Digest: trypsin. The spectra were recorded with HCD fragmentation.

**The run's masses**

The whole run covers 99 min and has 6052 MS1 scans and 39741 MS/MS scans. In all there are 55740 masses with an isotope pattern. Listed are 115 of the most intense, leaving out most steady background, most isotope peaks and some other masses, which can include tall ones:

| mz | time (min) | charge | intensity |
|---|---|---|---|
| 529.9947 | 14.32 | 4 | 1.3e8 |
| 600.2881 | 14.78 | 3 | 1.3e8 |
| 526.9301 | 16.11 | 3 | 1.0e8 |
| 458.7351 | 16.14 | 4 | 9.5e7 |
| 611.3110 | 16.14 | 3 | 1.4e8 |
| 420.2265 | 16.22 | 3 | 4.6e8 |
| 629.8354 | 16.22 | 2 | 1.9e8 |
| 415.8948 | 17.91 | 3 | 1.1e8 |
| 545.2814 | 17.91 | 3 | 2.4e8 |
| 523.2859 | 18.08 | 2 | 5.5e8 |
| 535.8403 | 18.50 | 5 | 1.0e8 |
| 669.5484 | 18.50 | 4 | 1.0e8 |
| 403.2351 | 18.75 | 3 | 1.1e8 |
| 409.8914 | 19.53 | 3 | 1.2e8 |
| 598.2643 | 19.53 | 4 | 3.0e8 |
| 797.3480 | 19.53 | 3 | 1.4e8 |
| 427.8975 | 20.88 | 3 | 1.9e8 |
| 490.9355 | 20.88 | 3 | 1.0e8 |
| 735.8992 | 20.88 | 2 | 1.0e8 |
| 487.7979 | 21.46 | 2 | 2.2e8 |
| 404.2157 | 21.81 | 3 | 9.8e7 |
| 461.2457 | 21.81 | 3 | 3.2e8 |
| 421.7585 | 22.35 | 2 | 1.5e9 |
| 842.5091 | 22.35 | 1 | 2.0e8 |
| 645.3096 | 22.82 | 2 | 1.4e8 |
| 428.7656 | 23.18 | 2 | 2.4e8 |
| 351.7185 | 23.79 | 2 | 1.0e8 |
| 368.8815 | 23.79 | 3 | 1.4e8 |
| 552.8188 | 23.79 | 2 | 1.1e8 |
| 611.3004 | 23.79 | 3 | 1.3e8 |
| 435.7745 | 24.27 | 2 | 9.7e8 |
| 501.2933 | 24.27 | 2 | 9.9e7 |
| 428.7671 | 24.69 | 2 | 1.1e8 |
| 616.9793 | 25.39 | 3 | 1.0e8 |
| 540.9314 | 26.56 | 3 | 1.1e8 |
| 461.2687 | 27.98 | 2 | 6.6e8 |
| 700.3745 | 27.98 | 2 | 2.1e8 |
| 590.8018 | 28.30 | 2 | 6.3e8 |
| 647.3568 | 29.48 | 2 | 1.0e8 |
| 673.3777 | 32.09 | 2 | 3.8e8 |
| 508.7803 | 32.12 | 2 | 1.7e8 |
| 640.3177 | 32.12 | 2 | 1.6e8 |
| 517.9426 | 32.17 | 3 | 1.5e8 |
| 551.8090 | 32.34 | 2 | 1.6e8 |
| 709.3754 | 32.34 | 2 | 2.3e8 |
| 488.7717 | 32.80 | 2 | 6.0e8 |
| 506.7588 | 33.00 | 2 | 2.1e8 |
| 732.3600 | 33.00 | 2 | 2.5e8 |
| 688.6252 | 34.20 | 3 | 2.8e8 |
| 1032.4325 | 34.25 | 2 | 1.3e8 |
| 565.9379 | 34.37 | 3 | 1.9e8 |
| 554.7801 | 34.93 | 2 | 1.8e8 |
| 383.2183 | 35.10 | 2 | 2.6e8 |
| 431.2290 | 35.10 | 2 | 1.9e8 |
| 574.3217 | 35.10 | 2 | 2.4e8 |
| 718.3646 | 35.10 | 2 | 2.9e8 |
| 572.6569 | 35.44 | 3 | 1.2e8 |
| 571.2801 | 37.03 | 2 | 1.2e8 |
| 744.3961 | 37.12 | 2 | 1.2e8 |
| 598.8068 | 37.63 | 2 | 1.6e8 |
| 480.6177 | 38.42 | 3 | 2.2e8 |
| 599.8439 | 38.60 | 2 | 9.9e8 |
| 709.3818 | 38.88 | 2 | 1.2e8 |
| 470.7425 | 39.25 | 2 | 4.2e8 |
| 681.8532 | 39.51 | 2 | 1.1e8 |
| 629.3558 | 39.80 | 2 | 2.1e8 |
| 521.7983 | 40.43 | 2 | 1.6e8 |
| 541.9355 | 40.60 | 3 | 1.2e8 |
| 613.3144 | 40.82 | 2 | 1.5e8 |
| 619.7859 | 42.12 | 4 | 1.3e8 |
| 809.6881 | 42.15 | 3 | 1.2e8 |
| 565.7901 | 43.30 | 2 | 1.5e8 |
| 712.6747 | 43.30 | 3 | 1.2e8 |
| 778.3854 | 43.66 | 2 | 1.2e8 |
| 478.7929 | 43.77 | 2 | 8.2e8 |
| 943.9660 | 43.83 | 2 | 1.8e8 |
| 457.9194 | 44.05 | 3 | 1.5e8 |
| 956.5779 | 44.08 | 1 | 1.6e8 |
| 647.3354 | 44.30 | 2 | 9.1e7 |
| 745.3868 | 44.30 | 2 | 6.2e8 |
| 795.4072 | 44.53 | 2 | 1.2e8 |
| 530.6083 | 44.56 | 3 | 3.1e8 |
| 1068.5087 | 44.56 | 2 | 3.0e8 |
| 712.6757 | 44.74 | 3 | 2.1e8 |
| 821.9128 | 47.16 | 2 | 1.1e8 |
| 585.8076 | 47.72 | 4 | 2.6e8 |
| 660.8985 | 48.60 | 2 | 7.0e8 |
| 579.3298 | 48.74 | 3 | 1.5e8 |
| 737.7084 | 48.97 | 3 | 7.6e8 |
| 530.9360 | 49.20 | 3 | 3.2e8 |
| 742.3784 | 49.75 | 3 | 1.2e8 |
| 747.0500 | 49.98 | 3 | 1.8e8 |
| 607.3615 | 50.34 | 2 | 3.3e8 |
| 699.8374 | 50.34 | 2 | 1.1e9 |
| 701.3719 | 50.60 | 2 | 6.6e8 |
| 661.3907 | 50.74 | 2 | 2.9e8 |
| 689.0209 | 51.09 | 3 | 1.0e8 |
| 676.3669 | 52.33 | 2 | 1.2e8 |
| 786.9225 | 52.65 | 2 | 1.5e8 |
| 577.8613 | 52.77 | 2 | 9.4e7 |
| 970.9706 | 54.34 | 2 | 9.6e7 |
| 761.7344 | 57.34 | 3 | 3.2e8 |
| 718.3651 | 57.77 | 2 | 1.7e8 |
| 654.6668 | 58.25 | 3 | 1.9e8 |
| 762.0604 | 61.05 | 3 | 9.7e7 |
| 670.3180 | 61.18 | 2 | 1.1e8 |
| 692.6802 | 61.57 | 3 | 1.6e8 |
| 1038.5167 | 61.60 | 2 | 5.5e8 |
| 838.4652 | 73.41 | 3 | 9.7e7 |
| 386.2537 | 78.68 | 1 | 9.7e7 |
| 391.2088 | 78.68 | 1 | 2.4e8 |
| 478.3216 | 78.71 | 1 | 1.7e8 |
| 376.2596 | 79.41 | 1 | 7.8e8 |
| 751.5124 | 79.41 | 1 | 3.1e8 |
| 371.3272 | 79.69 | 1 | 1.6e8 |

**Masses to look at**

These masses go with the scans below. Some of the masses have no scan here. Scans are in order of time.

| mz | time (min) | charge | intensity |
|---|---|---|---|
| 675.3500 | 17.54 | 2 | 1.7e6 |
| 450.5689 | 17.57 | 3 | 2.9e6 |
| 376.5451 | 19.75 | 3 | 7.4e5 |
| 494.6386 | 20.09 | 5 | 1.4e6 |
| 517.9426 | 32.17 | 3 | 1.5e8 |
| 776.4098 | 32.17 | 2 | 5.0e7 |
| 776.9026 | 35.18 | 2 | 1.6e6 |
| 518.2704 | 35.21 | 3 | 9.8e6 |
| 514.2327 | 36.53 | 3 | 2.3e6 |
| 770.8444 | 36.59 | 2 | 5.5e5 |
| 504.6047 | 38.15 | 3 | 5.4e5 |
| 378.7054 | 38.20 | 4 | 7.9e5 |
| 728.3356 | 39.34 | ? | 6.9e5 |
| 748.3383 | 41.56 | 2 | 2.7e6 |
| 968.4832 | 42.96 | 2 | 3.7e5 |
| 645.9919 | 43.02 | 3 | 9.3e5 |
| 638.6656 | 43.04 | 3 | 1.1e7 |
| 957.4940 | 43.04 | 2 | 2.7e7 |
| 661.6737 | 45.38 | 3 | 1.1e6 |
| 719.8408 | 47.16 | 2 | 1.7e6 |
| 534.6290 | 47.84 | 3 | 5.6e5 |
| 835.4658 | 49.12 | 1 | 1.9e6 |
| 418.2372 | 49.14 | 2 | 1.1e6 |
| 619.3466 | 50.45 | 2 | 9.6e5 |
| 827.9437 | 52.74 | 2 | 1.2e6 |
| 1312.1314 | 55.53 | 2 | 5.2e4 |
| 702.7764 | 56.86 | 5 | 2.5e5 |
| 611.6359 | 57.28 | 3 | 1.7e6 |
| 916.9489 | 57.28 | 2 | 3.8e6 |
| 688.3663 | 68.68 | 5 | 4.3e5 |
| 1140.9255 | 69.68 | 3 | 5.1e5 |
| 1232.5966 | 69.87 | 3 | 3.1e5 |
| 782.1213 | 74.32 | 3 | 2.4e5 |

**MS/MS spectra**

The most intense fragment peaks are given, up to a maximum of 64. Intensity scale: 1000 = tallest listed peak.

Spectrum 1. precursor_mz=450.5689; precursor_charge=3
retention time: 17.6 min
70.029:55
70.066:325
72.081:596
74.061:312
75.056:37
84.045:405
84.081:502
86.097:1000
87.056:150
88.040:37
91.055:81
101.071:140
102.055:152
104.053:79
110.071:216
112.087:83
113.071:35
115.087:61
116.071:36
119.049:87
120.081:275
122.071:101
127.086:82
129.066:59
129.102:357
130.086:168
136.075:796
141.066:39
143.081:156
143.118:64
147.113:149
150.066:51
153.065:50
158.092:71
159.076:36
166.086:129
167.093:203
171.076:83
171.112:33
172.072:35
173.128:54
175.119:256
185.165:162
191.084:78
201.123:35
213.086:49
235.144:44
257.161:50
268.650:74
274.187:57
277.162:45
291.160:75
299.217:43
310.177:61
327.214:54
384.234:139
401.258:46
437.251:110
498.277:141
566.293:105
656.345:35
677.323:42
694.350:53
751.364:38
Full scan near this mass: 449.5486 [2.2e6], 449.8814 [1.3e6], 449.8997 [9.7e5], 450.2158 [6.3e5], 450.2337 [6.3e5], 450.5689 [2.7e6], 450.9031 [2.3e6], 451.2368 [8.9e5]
Call: RGIGNTGQEYVR, probability 99%
Explained peaks: {"86.097": "imm. L/I", "136.075": "imm. Y", "72.081": "imm. V", "84.045": "imm. E-H2O", "74.061": "imm. T", "175.119": "y1", "102.055": "imm. E", "87.056": "imm. N", "498.277": "b5", "101.071": "imm. Q", "384.234": "b4", "437.251": "y3", "566.293": "y4", "112.087": "imm. R-NH3", "291.160": "b6-H2O²⁺", "158.092": "y1-NH3", "274.187": "y2", "327.214": "b3", "694.350": "y5", "257.161": "y2-NH3", "299.217": "a3", "677.323": "y5-NH3", "656.345": "b7"}

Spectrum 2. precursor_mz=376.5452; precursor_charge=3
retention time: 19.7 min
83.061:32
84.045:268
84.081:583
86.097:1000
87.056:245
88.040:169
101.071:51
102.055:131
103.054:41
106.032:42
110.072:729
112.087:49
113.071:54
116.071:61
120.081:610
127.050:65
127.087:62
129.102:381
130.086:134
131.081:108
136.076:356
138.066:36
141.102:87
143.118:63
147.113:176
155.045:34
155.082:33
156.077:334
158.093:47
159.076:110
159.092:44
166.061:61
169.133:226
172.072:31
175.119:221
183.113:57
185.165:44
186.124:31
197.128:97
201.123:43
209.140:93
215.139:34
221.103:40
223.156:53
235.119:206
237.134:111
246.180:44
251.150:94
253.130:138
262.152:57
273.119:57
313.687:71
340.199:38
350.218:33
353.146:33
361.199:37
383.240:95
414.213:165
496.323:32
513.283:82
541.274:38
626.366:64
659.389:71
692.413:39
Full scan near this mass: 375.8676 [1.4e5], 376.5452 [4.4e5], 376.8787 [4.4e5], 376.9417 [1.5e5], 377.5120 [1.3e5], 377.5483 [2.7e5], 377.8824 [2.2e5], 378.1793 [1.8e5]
Call: TGNPVYLHVK, probability 99%
Explained peaks: {"86.097": "imm. L/I", "110.072": "imm. H", "84.081": "imm. K-NH3", "129.102": "y1-H2O", "136.076": "imm. Y", "87.056": "imm. N", "147.113": "y1", "414.213": "internal-YLH", "130.086": "y1-NH3", "159.076": "b2", "131.081": "a2", "383.240": "y3", "513.283": "internal-VYLH", "659.389": "y5", "273.119": "b3", "246.180": "y2", "350.218": "internal-LHV", "353.146": "b4-NH3", "496.323": "y4"}

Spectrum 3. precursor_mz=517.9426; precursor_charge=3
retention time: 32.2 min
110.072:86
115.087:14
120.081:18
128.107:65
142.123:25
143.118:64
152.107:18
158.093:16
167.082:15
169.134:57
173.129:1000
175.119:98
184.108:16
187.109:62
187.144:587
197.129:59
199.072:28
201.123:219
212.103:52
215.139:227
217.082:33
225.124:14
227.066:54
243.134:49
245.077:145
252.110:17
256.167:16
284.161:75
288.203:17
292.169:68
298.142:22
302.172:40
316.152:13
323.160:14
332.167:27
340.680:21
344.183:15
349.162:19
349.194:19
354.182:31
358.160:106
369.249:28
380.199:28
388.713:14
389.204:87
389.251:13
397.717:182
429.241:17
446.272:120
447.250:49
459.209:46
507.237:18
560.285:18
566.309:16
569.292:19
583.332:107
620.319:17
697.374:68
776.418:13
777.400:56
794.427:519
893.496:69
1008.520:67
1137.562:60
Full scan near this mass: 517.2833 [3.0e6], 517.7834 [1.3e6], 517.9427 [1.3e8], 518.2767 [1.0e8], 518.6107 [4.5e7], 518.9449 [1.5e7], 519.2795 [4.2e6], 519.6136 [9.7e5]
Call: SLTLEDVPNHGTIR, probability 99%
Explained peaks: {"173.129": "a2", "187.144": "internal-LT-CO", "794.427": "y7", "215.139": "internal-LT", "201.123": "b2", "397.717": "y7²⁺", "245.077": "internal-ED", "446.272": "y4", "583.332": "y5", "358.160": "internal-LED", "175.119": "y1", "389.204": "y7-NH3²⁺", "110.072": "imm. H", "284.161": "b3-H2O", "893.496": "y8", "292.169": "y5²⁺", "697.374": "y6", "1008.520": "y9", "1137.562": "y10", "197.129": "internal-VP", "169.134": "internal-VP-CO", "777.400": "y7-NH3", "227.066": "internal-ED-H2O", "212.103": "internal-PN", "243.134": "internal-LE", "447.250": "y8²⁺", "459.209": "internal-TLED", "302.172": "b3", "217.082": "internal-ED-CO", "340.680": "y6-NH3²⁺", "349.162": "internal-PNH", "349.194": "y6²⁺", "569.292": "y10²⁺", "560.285": "y10-H2O²⁺", "252.110": "internal-NH", "429.241": "y4-NH3", "288.203": "y2", "620.319": "internal-PNHGTI", "566.309": "y5-NH3", "158.093": "y1-NH3", "184.108": "internal-PN-CO", "344.183": "internal-TLE", "225.124": "internal-LE-H2O", "388.713": "y7-H2O²⁺", "389.251": "y3", "776.418": "y7-H2O"}

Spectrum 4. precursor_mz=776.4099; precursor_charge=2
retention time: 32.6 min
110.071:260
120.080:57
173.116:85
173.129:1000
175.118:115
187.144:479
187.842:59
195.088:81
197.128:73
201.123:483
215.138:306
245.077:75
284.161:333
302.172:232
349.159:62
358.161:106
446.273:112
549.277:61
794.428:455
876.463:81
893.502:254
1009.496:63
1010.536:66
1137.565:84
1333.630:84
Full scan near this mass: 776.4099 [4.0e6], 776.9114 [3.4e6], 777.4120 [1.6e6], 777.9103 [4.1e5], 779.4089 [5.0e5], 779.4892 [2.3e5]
The same neutral mass as scan 3, in a different charge state and at about the same time. The peaks in common include that scan's b2, b3, y1, y4, y7, y8 and y10.
Call: SLTLEDVPNHGTIR, probability 99%
Explained peaks: {"173.129": "a2", "201.123": "b2", "187.144": "internal-LT-CO", "794.428": "y7", "284.161": "b3-H2O", "215.138": "internal-LT", "110.071": "imm. H", "893.502": "y8", "302.172": "b3", "175.118": "y1", "446.273": "y4", "358.161": "internal-LED", "1137.565": "y10", "195.088": "internal-HG", "876.463": "y8-NH3", "245.077": "internal-ED", "197.128": "internal-VP"}

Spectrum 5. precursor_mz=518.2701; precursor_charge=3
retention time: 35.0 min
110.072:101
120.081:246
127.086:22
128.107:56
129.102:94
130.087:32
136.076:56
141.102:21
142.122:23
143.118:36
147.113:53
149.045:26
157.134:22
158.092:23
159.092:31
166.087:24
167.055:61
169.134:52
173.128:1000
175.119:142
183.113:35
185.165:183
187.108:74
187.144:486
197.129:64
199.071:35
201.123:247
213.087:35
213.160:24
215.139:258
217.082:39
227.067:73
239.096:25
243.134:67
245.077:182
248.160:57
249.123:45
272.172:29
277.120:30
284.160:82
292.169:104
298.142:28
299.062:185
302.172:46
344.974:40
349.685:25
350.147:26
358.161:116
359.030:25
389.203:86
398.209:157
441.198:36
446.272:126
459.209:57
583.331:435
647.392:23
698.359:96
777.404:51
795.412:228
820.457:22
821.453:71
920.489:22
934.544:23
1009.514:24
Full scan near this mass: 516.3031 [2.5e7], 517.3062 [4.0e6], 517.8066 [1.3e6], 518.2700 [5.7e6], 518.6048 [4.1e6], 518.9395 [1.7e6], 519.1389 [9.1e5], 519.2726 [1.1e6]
Compared with scan 3, the neutral mass is about 0.98 Da heavier. Recurring here: that scan's b2, b3, y1, y4, y5 and y5²⁺. Shifted by that mass, divided by the ion's charge: that scan's y6 to 698.359, y6²⁺ to 349.685, y7 to 795.412, y7²⁺ to 398.209, y9 to 1009.514.
Call: SLTLEDVPN[+0.9840]HGTIR, probability 99%
Explained peaks: {"173.128": "a2", "187.144": "internal-LT-CO", "583.331": "y5", "215.139": "internal-LT", "201.123": "b2", "795.412": "y7", "245.077": "internal-ED", "398.209": "y7²⁺", "175.119": "y1", "446.272": "y4", "358.161": "internal-LED", "292.169": "y5²⁺", "110.072": "imm. H", "698.359": "y6", "389.203": "y7-H2O²⁺", "284.160": "b3-H2O", "227.067": "internal-ED-H2O", "243.134": "internal-LE", "197.129": "internal-VP", "459.209": "internal-TLED", "169.134": "internal-VP-CO", "777.404": "y7-H2O", "302.172": "b3", "217.082": "internal-ED-CO", "441.198": "internal-EDVP", "183.113": "b2-H2O", "213.087": "internal-PN[+0.9840]", "350.147": "internal-PN[+0.9840]H", "349.685": "y6²⁺", "1009.514": "y9", "158.092": "y1-NH3"}

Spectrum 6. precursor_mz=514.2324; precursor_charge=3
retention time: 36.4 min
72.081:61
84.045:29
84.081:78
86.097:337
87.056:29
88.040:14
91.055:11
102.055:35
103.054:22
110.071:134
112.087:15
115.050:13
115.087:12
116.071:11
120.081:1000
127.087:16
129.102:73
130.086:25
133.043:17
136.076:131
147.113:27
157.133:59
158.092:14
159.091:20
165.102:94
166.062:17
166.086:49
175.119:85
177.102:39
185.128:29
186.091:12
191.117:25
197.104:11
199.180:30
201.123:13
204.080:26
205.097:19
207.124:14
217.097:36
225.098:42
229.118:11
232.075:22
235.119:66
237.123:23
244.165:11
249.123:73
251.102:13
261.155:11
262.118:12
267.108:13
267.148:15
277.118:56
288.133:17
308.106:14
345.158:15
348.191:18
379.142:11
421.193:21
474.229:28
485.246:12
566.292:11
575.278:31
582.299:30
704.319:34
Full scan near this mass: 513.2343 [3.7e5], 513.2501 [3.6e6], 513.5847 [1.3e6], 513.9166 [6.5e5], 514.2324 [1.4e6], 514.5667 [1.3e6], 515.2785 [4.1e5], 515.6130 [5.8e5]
Call: GGFFGFSHETPSDR, probability 99%
Explained peaks: {"120.081": "imm. F", "110.071": "imm. H", "175.119": "y1", "225.098": "internal-SH", "177.102": "internal-GF-CO", "102.055": "imm. E", "704.319": "y6", "575.278": "y5", "87.056": "a2", "84.045": "imm. E-H2O", "474.229": "y4", "421.193": "y7²⁺", "205.097": "internal-GF", "112.087": "imm. R-NH3", "158.092": "y1-NH3", "88.040": "imm. D", "115.050": "b2", "267.108": "internal-HE", "262.118": "b3", "197.104": "internal-SH-CO"}

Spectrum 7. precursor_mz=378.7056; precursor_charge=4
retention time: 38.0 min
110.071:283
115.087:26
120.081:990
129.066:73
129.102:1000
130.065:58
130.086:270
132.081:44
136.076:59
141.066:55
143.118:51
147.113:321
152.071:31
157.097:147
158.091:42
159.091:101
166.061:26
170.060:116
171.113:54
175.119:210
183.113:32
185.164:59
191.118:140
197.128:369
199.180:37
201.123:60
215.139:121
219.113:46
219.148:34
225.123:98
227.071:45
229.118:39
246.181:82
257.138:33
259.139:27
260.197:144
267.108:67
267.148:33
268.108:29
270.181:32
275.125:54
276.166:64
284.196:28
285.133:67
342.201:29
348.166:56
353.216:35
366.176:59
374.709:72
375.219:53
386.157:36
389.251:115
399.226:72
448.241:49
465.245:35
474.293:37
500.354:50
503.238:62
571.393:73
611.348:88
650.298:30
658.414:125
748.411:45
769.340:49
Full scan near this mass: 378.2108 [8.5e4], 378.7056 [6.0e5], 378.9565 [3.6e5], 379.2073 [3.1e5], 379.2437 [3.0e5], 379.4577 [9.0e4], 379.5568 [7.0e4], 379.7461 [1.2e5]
Call: ELGVAFFHHEVVK, probability 99%
Explained peaks: {"129.102": "y1-H2O", "120.081": "imm. F", "147.113": "y1", "110.071": "imm. H", "130.086": "y1-NH3", "215.139": "a2", "225.123": "b2-H2O", "611.348": "y5", "246.181": "y2", "374.709": "y6²⁺", "399.226": "b4", "503.238": "internal-AFFH", "366.176": "internal-HEV", "348.166": "internal-HEV-H2O", "448.241": "y7²⁺", "748.411": "y6", "474.293": "y4", "465.245": "internal-HEVV", "270.181": "internal-LGV"}

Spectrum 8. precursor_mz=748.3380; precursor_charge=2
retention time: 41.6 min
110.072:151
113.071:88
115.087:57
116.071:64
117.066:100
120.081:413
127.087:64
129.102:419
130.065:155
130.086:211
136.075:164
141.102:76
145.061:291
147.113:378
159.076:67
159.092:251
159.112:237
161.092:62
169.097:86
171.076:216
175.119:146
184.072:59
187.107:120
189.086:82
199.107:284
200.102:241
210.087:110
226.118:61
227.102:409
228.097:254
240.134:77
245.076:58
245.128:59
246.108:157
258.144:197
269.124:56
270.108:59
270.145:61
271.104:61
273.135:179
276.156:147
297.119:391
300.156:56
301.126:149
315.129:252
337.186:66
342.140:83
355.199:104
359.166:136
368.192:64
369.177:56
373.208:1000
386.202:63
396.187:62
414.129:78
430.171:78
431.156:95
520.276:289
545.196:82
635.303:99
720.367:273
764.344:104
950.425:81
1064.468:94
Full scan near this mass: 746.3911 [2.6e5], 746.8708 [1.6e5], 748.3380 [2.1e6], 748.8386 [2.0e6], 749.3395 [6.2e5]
Call: SGTSVNWEDFPEK, probability 99%
Explained peaks: {"373.208": "y3", "129.102": "y1-H2O", "120.081": "imm. F", "227.102": "internal-PE", "147.113": "y1", "145.061": "b2", "520.276": "y4", "199.107": "internal-PE-CO", "228.097": "b3-H2O", "315.129": "b4-H2O", "159.092": "imm. W", "159.112": "internal-SV-CO", "171.076": "internal-TS-H2O", "130.086": "y1-NH3", "258.144": "y2-H2O", "273.135": "internal-NW-CO", "246.108": "b3", "301.126": "internal-NW", "276.156": "y2", "187.107": "internal-SV", "355.199": "y3-H2O", "764.344": "y6", "117.066": "a2", "635.303": "y5", "431.156": "internal-WED", "1064.468": "y8", "169.097": "internal-SV-H2O", "545.196": "internal-NWED", "189.086": "internal-TS", "950.425": "y7", "430.171": "internal-NWE", "159.076": "internal-GT", "161.092": "internal-TS-CO", "245.128": "internal-FP", "245.076": "internal-ED"}

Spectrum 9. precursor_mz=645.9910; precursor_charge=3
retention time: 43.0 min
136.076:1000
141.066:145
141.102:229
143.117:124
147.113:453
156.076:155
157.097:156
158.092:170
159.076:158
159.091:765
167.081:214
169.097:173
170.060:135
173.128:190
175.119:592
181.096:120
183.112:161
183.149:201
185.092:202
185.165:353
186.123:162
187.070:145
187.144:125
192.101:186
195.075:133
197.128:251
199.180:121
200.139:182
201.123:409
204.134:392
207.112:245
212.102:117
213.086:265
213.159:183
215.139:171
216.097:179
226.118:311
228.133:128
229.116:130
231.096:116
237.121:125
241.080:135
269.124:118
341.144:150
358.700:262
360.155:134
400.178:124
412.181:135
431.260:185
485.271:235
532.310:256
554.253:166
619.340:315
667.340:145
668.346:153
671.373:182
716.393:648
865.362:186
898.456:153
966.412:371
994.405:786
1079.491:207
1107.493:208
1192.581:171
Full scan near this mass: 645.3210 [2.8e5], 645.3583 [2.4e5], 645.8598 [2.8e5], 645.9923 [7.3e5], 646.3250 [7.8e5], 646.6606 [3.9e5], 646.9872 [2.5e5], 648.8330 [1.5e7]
Call: ASQLQEGEEILPSTGGIGK with a sodium ion in place of a proton (+21.982 Da) (unlocalised), probability 90%
Explained peaks: {"994.405": "b9", "716.393": "y8", "147.113": "y1", "204.134": "y2", "966.412": "a9", "619.340": "y7", "358.700": "y8²⁺", "532.310": "y6", "1107.493": "b10", "1079.491": "a10", "865.362": "b8", "431.260": "y5", "216.097": "internal-TGG", "186.123": "y2-H2O", "159.076": "b2", "141.066": "b2-H2O", "228.133": "internal-GGI", "269.124": "b3-H2O"}

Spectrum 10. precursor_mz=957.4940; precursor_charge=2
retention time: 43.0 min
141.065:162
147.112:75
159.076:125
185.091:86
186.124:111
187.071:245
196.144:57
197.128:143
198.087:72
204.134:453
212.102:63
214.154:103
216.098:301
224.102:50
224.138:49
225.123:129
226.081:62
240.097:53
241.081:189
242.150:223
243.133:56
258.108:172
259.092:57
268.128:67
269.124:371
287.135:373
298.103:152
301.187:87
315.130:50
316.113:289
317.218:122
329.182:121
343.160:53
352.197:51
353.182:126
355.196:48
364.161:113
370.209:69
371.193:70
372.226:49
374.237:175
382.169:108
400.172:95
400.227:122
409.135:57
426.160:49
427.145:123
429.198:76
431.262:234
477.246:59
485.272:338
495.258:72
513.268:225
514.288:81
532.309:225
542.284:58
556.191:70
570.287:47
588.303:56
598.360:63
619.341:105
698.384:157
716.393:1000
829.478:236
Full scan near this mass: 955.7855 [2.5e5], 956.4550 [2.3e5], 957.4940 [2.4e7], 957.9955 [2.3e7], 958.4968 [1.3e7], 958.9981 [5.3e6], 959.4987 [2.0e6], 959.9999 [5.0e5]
Against scan 9, this peptide measures about 21.98 Da lighter. Shared peaks include that scan's b2, y1, y2, y5, y6, y7 and y8.
Call: ASQLQEGEEILPSTGGIGK, probability 99%
Explained peaks: {"716.393": "y8", "204.134": "y2", "287.135": "b3", "269.124": "b3-H2O", "216.098": "internal-SQ", "316.113": "internal-EGE", "187.071": "internal-EG", "829.478": "y9", "431.262": "y5", "532.309": "y6", "513.268": "internal-PSTGGI", "242.150": "internal-QL", "241.081": "internal-EE-H2O", "374.237": "y4", "258.108": "internal-QE", "141.065": "b2-H2O", "698.384": "y8-H2O", "298.103": "internal-EGE-H2O", "225.123": "internal-EI-H2O", "353.182": "internal-LQE-H2O", "159.076": "b2", "317.218": "y3", "329.182": "internal-SQL", "186.124": "y2-H2O", "619.341": "y7", "214.154": "internal-QL-CO", "185.091": "internal-PS", "429.198": "internal-GEEI", "147.112": "y1", "198.087": "internal-SQ-H2O", "371.193": "internal-LQE", "370.209": "internal-QLQ", "259.092": "internal-EE", "243.133": "internal-EI", "343.160": "internal-PSTG", "240.097": "internal-QE-H2O", "315.130": "internal-QEG"}

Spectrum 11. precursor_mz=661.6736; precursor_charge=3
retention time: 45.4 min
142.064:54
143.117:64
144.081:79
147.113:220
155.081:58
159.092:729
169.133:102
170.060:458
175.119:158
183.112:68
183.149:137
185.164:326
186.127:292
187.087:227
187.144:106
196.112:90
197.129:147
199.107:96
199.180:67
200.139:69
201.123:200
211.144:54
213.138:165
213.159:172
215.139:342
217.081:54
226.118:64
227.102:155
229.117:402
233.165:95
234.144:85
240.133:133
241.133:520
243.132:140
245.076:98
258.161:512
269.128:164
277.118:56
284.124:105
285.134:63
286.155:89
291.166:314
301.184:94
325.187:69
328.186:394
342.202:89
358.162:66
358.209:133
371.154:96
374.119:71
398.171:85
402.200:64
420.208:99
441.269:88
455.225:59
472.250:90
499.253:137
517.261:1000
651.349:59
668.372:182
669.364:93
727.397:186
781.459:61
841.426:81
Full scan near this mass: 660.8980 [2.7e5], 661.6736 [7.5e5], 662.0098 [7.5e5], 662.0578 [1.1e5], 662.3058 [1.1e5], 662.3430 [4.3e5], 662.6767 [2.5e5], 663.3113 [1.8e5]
Call: WVEILDEEKNPIPEGSK, probability 99%
Explained peaks: {"517.261": "y5", "159.092": "imm. W", "258.161": "a2", "291.166": "y3", "147.113": "y1", "727.397": "y7", "499.253": "y5-H2O", "284.124": "internal-PEG", "420.208": "y4", "371.154": "internal-PEGS", "342.202": "internal-VEI", "286.155": "b2", "234.144": "y2", "374.119": "internal-DEE", "325.187": "internal-NPI", "358.162": "internal-LDE", "402.200": "y4-H2O"}
Further peaks fit a co-eluting peptide: LVDLVIPVNGPGK [z=2] - b2 213.159, y3 301.184, b3 328.186, y4 358.209, b4 441.269, y5 472.250, y7 668.372, y8 781.459

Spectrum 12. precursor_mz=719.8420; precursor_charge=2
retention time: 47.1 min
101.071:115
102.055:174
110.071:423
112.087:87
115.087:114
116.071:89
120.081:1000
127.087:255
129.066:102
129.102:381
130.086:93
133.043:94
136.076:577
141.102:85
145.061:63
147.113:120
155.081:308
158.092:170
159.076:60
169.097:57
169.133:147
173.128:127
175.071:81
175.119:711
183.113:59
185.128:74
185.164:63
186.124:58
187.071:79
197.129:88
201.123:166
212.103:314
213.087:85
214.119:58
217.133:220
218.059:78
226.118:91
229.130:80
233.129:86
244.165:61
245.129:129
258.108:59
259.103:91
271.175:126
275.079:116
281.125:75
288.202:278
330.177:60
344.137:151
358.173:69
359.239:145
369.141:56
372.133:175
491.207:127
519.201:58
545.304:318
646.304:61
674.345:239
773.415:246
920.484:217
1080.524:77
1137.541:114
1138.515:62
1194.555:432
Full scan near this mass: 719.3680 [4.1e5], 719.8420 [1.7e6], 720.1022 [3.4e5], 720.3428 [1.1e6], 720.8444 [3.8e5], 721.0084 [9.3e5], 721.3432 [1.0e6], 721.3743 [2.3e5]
Call: FPGGC[+57.0215]FVEGEALR, probability 99%
Explained peaks: {"120.081": "imm. F", "175.119": "y1", "1194.555": "y11", "545.304": "y5", "212.103": "internal-PGG", "155.081": "internal-PG", "288.202": "y2", "127.087": "internal-PG-CO", "773.415": "y7", "674.345": "y6", "217.133": "a2", "920.484": "y8", "372.133": "internal-PGGC[+57.0215]", "102.055": "imm. E", "158.092": "y1-NH3", "359.239": "y3", "245.129": "b2", "491.207": "a5", "271.175": "y2-NH3", "275.079": "internal-GGC[+57.0215]", "1137.541": "y10", "133.043": "imm. C(cam)", "112.087": "imm. R-NH3", "187.071": "internal-EG", "218.059": "internal-GC[+57.0215]", "185.128": "internal-AL", "646.304": "y12²⁺", "159.076": "internal-EG-CO", "258.108": "internal-GEA", "519.201": "b5"}

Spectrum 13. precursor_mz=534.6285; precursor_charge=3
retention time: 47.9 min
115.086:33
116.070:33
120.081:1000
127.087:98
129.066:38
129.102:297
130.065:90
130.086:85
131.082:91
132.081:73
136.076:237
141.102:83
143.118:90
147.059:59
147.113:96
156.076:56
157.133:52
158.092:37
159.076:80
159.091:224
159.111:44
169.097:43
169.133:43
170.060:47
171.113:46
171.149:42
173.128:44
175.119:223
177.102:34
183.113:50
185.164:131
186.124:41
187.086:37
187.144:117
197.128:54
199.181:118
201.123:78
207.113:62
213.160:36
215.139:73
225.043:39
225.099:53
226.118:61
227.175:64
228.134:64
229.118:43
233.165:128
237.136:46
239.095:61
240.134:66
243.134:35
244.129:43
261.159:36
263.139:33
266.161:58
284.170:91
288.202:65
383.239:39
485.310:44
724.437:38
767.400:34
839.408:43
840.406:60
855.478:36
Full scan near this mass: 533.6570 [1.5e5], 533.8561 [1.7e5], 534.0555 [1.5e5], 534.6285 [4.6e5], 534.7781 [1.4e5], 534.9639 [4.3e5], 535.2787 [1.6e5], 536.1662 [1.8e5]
Call: unassigned

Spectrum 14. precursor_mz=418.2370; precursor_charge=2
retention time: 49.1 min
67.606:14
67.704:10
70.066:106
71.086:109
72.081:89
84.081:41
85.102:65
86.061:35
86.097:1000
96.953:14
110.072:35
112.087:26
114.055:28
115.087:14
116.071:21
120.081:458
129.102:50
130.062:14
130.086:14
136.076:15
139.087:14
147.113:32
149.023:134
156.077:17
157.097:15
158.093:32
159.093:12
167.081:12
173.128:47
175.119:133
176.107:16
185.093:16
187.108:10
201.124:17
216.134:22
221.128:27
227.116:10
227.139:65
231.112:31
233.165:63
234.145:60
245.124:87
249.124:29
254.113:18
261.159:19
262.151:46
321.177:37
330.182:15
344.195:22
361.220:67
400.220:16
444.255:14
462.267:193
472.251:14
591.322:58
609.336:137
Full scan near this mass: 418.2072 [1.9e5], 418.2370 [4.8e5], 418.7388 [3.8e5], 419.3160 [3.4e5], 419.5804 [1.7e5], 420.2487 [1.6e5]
Call: [+42.0106]-ALFTVSR, probability 99%
Explained peaks: {"86.097": "imm. L/I", "120.081": "imm. F", "462.267": "y4", "609.336": "y5", "175.119": "y1", "72.081": "imm. V", "245.124": "y2-NH3", "361.220": "y3", "227.139": "b2", "233.165": "internal-LF-CO", "591.322": "y5-H2O", "173.128": "internal-TV-CO", "262.151": "y2", "86.061": "a1", "158.093": "y1-NH3", "231.112": "internal-FT-H2O", "249.124": "internal-FT", "114.055": "b1", "221.128": "internal-FT-CO", "112.087": "imm. R-NH3", "344.195": "y3-NH3", "261.159": "internal-LF", "201.124": "internal-TV", "444.255": "y4-H2O", "187.108": "internal-VS"}

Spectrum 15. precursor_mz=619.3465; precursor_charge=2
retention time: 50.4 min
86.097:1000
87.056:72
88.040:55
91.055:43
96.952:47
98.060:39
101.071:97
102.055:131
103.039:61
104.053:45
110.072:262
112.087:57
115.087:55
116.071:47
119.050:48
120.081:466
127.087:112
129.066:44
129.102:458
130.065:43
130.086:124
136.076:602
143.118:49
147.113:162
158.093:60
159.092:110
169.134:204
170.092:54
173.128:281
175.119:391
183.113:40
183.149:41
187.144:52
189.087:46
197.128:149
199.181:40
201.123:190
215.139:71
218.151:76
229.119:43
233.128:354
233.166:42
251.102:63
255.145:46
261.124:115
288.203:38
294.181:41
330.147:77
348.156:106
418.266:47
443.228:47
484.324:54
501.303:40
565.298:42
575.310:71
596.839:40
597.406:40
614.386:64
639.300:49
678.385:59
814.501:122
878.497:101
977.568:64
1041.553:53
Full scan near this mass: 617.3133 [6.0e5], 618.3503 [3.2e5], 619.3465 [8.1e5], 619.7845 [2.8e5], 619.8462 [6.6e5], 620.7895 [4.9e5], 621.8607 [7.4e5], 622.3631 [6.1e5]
Call: VPYSILM[+15.9949]SLAK, probability 99%
Explained peaks: {"86.097": "imm. L/I", "136.076": "imm. Y", "129.102": "y1-H2O", "169.134": "a2", "201.123": "y2-NH3", "147.113": "y1", "197.128": "b2", "130.086": "y1-NH3", "814.501": "y8-CH4SO", "348.156": "internal-PYS", "878.497": "y8", "330.147": "internal-PYS-H2O", "218.151": "y2", "977.568": "y9-CH4SO", "614.386": "y6-CH4SO", "678.385": "y6", "1041.553": "y9", "418.266": "y4", "104.053": "imm. M", "565.298": "y5", "501.303": "y5-CH4SO"}

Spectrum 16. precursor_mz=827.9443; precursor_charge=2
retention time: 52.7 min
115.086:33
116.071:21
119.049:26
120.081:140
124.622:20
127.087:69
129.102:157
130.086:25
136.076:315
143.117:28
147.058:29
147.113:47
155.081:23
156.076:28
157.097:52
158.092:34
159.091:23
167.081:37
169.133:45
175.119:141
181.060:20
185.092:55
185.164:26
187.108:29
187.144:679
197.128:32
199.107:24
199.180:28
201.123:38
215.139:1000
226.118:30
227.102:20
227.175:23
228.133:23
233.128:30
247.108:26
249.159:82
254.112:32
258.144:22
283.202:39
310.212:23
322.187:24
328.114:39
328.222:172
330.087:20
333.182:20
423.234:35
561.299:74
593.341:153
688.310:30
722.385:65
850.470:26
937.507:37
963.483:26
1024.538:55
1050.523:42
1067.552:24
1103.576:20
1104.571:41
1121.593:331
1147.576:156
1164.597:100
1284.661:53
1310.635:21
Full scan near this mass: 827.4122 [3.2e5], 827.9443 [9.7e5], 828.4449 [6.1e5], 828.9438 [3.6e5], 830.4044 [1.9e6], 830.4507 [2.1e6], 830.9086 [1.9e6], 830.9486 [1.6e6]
Call: no peptide assigned

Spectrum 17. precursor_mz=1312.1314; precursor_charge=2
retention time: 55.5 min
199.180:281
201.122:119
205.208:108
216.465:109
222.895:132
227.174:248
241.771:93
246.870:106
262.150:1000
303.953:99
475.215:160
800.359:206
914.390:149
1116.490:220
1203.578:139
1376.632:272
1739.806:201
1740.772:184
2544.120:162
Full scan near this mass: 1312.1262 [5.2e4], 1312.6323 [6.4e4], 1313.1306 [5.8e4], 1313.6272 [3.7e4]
Call: IIIDSNNNPEHFLTTNPYYDSR, probability 85%; else something unlisted, probability 15%
Explained peaks: {"262.150": "y2", "199.180": "a2", "1376.632": "y11", "227.174": "b2", "1116.490": "y9", "800.359": "y6", "1739.806": "y14", "914.390": "y7"}

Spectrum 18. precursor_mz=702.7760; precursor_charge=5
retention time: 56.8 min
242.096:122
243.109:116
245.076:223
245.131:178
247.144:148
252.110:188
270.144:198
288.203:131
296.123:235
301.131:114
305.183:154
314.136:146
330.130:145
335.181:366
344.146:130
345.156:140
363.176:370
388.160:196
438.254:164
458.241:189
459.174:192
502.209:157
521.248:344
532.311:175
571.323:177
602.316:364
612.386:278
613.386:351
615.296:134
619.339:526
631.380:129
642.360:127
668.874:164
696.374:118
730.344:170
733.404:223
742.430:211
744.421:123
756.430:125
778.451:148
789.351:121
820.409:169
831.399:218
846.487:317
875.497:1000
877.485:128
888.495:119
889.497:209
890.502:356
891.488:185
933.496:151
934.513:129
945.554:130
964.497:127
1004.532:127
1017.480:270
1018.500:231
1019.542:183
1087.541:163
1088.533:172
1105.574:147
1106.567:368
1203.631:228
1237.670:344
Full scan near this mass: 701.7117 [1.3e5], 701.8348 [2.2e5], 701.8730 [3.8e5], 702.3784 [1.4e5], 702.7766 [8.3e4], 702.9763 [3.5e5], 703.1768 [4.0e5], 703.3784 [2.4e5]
Call: unassigned

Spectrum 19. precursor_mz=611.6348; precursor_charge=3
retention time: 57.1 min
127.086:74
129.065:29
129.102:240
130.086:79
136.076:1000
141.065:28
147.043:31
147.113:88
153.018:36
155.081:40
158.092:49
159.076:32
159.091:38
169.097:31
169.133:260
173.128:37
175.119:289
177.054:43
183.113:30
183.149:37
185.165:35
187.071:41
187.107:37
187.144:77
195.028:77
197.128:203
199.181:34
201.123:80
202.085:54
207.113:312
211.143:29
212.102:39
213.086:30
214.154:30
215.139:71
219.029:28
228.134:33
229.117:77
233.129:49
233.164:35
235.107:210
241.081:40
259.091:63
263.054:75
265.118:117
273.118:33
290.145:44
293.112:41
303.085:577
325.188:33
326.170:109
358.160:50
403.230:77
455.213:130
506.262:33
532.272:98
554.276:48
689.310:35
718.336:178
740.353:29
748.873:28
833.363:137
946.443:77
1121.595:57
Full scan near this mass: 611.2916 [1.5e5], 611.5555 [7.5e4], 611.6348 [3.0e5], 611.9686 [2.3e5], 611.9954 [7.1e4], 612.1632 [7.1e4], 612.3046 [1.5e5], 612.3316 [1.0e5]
Call: AYVPVEEVLDGEEIDR, probability 99%
Explained peaks: {"136.076": "imm. Y", "207.113": "a2", "175.119": "y1", "169.133": "internal-VP-CO", "235.107": "b2", "197.128": "internal-VP", "718.336": "y6", "833.363": "y7", "455.213": "internal-PVEE", "326.170": "internal-PVE", "532.272": "y4", "201.123": "internal-VE-CO", "229.117": "internal-VE", "946.443": "y8", "403.230": "y3", "259.091": "internal-EE", "358.160": "internal-VEE", "158.092": "y1-NH3", "290.145": "y2", "187.071": "internal-GE", "241.081": "internal-EE-H2O", "273.118": "y2-NH3", "159.076": "internal-GE-CO"}

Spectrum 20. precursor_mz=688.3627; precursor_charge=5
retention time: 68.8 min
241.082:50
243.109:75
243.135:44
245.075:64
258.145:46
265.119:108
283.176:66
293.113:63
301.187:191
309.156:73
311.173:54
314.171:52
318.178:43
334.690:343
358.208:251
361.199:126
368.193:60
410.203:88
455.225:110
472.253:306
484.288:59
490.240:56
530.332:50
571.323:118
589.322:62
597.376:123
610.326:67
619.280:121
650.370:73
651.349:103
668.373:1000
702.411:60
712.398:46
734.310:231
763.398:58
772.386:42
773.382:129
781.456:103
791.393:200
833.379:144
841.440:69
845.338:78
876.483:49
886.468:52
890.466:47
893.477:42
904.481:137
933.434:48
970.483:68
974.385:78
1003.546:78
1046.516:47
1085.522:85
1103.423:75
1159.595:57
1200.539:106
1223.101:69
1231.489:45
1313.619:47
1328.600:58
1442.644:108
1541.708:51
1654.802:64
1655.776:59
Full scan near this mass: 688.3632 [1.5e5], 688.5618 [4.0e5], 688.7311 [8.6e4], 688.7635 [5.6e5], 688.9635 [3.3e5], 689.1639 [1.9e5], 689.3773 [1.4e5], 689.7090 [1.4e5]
Call: LPAGTTSYLVNQDDEEDLRLVDLVIPVNGPGK, probability 90%
Explained peaks: {"668.373": "y7", "334.690": "y7²⁺", "472.253": "y5", "358.208": "y4", "791.393": "b8", "301.187": "y3", "904.481": "b9", "773.382": "b8-H2O", "571.323": "y6", "455.225": "y5-NH3", "781.456": "y8", "651.349": "y7-NH3", "1003.546": "b10", "243.109": "internal-NQ", "1223.101": "b22²⁺", "610.326": "b7-H2O", "283.176": "y3-H2O", "245.075": "internal-DE", "368.193": "internal-PVNG", "484.288": "internal-RLVD", "763.398": "a8", "311.173": "internal-PVN", "886.468": "b9-H2O", "876.483": "a9"}

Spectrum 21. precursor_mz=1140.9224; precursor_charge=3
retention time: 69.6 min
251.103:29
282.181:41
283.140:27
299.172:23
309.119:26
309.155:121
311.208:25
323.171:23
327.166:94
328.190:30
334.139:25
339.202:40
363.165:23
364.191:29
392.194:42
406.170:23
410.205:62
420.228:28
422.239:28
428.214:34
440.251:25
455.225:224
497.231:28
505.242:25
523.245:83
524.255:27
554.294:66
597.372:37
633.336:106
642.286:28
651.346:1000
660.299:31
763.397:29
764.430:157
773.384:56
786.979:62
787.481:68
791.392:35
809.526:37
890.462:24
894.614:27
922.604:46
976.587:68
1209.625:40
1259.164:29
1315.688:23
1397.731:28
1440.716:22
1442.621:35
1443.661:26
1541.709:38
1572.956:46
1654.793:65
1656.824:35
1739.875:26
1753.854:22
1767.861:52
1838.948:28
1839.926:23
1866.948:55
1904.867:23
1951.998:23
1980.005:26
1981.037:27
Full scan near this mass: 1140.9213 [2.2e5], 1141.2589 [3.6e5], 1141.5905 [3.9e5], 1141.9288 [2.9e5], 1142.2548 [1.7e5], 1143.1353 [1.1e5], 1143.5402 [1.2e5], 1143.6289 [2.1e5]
Call: LPAGTTSYLVNQDDEEDLRLVDLVIPVN[-17.0265]GPGK, probability 30%; else something unlisted, probability 70%
Explained peaks: {"651.346": "y7", "455.225": "y5", "764.430": "y8", "327.166": "internal-PAGT", "976.587": "y10", "787.481": "y15²⁺ 13C", "554.294": "y6", "786.979": "y15²⁺", "773.384": "b8-H2O", "1572.956": "y15", "282.181": "b3", "339.202": "b4", "1209.625": "y22²⁺", "791.392": "b8", "428.214": "internal-PAGTT", "763.397": "a8", "251.103": "internal-SY", "422.239": "b5-H2O", "309.119": "internal-N[-17.0265]GPG", "505.242": "internal-PVN[-17.0265]GPG", "311.208": "a4", "440.251": "b5", "1315.688": "y24²⁺"}

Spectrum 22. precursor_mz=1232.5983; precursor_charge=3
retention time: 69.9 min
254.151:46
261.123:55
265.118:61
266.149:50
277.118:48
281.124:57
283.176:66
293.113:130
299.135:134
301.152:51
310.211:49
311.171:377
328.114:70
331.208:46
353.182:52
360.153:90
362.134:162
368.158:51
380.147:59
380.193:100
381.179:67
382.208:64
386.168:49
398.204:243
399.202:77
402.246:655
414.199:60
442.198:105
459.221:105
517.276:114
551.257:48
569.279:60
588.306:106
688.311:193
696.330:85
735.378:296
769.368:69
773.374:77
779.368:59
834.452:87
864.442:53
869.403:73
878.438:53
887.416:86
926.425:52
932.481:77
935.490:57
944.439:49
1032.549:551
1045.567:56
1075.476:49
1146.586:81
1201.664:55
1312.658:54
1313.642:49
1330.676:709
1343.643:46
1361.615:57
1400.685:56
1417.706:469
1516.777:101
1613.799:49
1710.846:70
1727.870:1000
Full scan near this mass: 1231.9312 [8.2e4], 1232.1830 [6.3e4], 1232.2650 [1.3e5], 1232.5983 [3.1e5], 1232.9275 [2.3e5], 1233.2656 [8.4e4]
Call: SSANVEDLAGMSAAGLYESIPNVSPSNPTVFADAVGR selected as M+2, probability 99%
Explained peaks: {"1727.870": "y17", "1330.676": "y13", "402.246": "y4", "1032.549": "y10", "1417.706": "y14", "311.171": "internal-PNV", "735.378": "y7", "398.204": "internal-PNVS", "362.134": "internal-YES-H2O", "299.135": "internal-PSN", "293.113": "internal-YE", "517.276": "y5", "588.306": "y6", "459.221": "b5", "442.198": "b5-NH3", "1516.777": "y15", "360.153": "b4", "834.452": "y8", "887.416": "b9", "1146.586": "y11", "869.403": "b9-H2O", "1710.846": "y17-NH3", "265.118": "internal-YE-CO", "414.199": "internal-ANVE", "380.147": "internal-YES", "1361.615": "b15", "281.124": "internal-PSN-H2O", "935.490": "y9", "1400.685": "y14-NH3", "1312.658": "y13-H2O", "864.442": "y17²⁺", "926.425": "b10-H2O", "301.152": "internal-NVS", "1613.799": "y16-NH3", "386.168": "internal-SPSN", "1075.476": "b11", "1313.642": "y13-NH3", "944.439": "b10", "331.208": "y3"}

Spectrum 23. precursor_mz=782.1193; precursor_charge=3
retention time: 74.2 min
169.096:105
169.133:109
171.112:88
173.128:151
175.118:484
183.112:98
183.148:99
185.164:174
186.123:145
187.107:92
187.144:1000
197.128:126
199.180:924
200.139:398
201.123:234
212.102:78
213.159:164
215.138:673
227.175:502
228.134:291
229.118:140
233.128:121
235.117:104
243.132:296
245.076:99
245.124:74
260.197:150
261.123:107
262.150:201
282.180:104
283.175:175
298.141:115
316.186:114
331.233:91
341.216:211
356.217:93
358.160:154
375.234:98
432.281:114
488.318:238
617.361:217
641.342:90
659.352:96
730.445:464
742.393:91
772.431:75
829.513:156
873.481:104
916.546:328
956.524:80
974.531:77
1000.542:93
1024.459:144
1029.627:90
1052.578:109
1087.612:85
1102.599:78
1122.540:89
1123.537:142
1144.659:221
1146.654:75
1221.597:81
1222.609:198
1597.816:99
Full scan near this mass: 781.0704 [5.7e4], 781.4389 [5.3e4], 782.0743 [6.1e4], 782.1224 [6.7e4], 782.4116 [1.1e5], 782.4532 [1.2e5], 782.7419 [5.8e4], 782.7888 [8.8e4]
Call: TITPK[+57.0215]FQTLIDLSVIEILSR, probability 70%; else something unlisted, probability 30%
Explained peaks: {"187.144": "a2", "199.180": "internal-LI-CO", "215.138": "b2", "227.175": "internal-LI", "175.118": "y1", "730.445": "y6", "916.546": "y8", "243.132": "internal-IE", "488.318": "y4", "201.123": "internal-LS", "1144.659": "y10", "617.361": "y5", "262.150": "y2", "283.175": "internal-PK[+57.0215]", "185.164": "internal-VI-CO", "213.159": "internal-VI", "829.513": "y7", "173.128": "internal-LS-CO", "229.118": "internal-ID", "197.128": "b2-H2O", "316.186": "b3", "169.096": "internal-SV-H2O", "873.481": "b7", "375.234": "y3", "183.112": "internal-LS-H2O", "659.352": "internal-PK[+57.0215]FQT", "356.217": "internal-IEI", "187.107": "internal-SV", "1029.627": "y9", "1087.612": "b9", "956.524": "b8-H2O", "974.531": "b8", "772.431": "internal-PK[+57.0215]FQTL", "245.124": "y2-NH3"}

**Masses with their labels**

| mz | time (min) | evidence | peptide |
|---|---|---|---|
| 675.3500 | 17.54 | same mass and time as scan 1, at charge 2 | RGIGNTGQEYVR |
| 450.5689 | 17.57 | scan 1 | RGIGNTGQEYVR |
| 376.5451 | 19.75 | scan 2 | TGNPVYLHVK |
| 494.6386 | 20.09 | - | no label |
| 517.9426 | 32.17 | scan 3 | SLTLEDVPNHGTIR |
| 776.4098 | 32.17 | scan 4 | SLTLEDVPNHGTIR |
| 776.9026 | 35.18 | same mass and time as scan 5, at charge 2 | SLTLEDVPN[+0.9840]HGTIR |
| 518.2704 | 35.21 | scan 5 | SLTLEDVPN[+0.9840]HGTIR |
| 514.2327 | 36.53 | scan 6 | GGFFGFSHETPSDR |
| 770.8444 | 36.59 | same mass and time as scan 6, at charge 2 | GGFFGFSHETPSDR |
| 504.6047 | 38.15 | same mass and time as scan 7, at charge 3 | ELGVAFFHHEVVK |
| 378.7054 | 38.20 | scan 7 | ELGVAFFHHEVVK |
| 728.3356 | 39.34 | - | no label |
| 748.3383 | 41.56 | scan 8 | SGTSVNWEDFPEK |
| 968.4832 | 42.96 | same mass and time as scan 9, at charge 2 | ASQLQEGEEILPSTGGIGK with a sodium ion in place of a proton (+21.982 Da) (unlocalised) |
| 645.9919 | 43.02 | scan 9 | ASQLQEGEEILPSTGGIGK, carrying a sodium ion in place of a proton (+21.982 Da) at an undetermined site |
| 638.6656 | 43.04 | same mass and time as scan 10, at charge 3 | ASQLQEGEEILPSTGGIGK |
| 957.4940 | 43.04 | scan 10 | ASQLQEGEEILPSTGGIGK |
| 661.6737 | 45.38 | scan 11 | WVEILDEEKNPIPEGSK |
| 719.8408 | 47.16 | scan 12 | FPGGC[+57.0215]FVEGEALR |
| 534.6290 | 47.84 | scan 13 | no label |
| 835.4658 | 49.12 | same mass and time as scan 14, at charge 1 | [+42.0106]-ALFTVSR |
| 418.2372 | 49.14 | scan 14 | [+42.0106]-ALFTVSR |
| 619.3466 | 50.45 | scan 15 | VPYSILM[+15.9949]SLAK |
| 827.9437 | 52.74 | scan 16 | no label |
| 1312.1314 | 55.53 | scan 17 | IIIDSNNNPEHFLTTNPYYDSR |
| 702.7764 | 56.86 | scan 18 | no label |
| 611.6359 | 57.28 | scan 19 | AYVPVEEVLDGEEIDR |
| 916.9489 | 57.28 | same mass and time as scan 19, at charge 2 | AYVPVEEVLDGEEIDR |
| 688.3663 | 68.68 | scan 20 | LPAGTTSYLVNQDDEEDLRLVDLVIPVNGPGK |
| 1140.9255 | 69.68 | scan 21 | LPAGTTSYLVNQDDEEDLRLVDLVIPVN[-17.0265]GPGK (only a guess) |
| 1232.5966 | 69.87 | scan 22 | SSANVEDLAGMSAAGLYESIPNVSPSNPTVFADAVGR selected as M+2 |
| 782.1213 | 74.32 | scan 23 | TITPK[+57.0215]FQTLIDLSVIEILSR (uncertain) |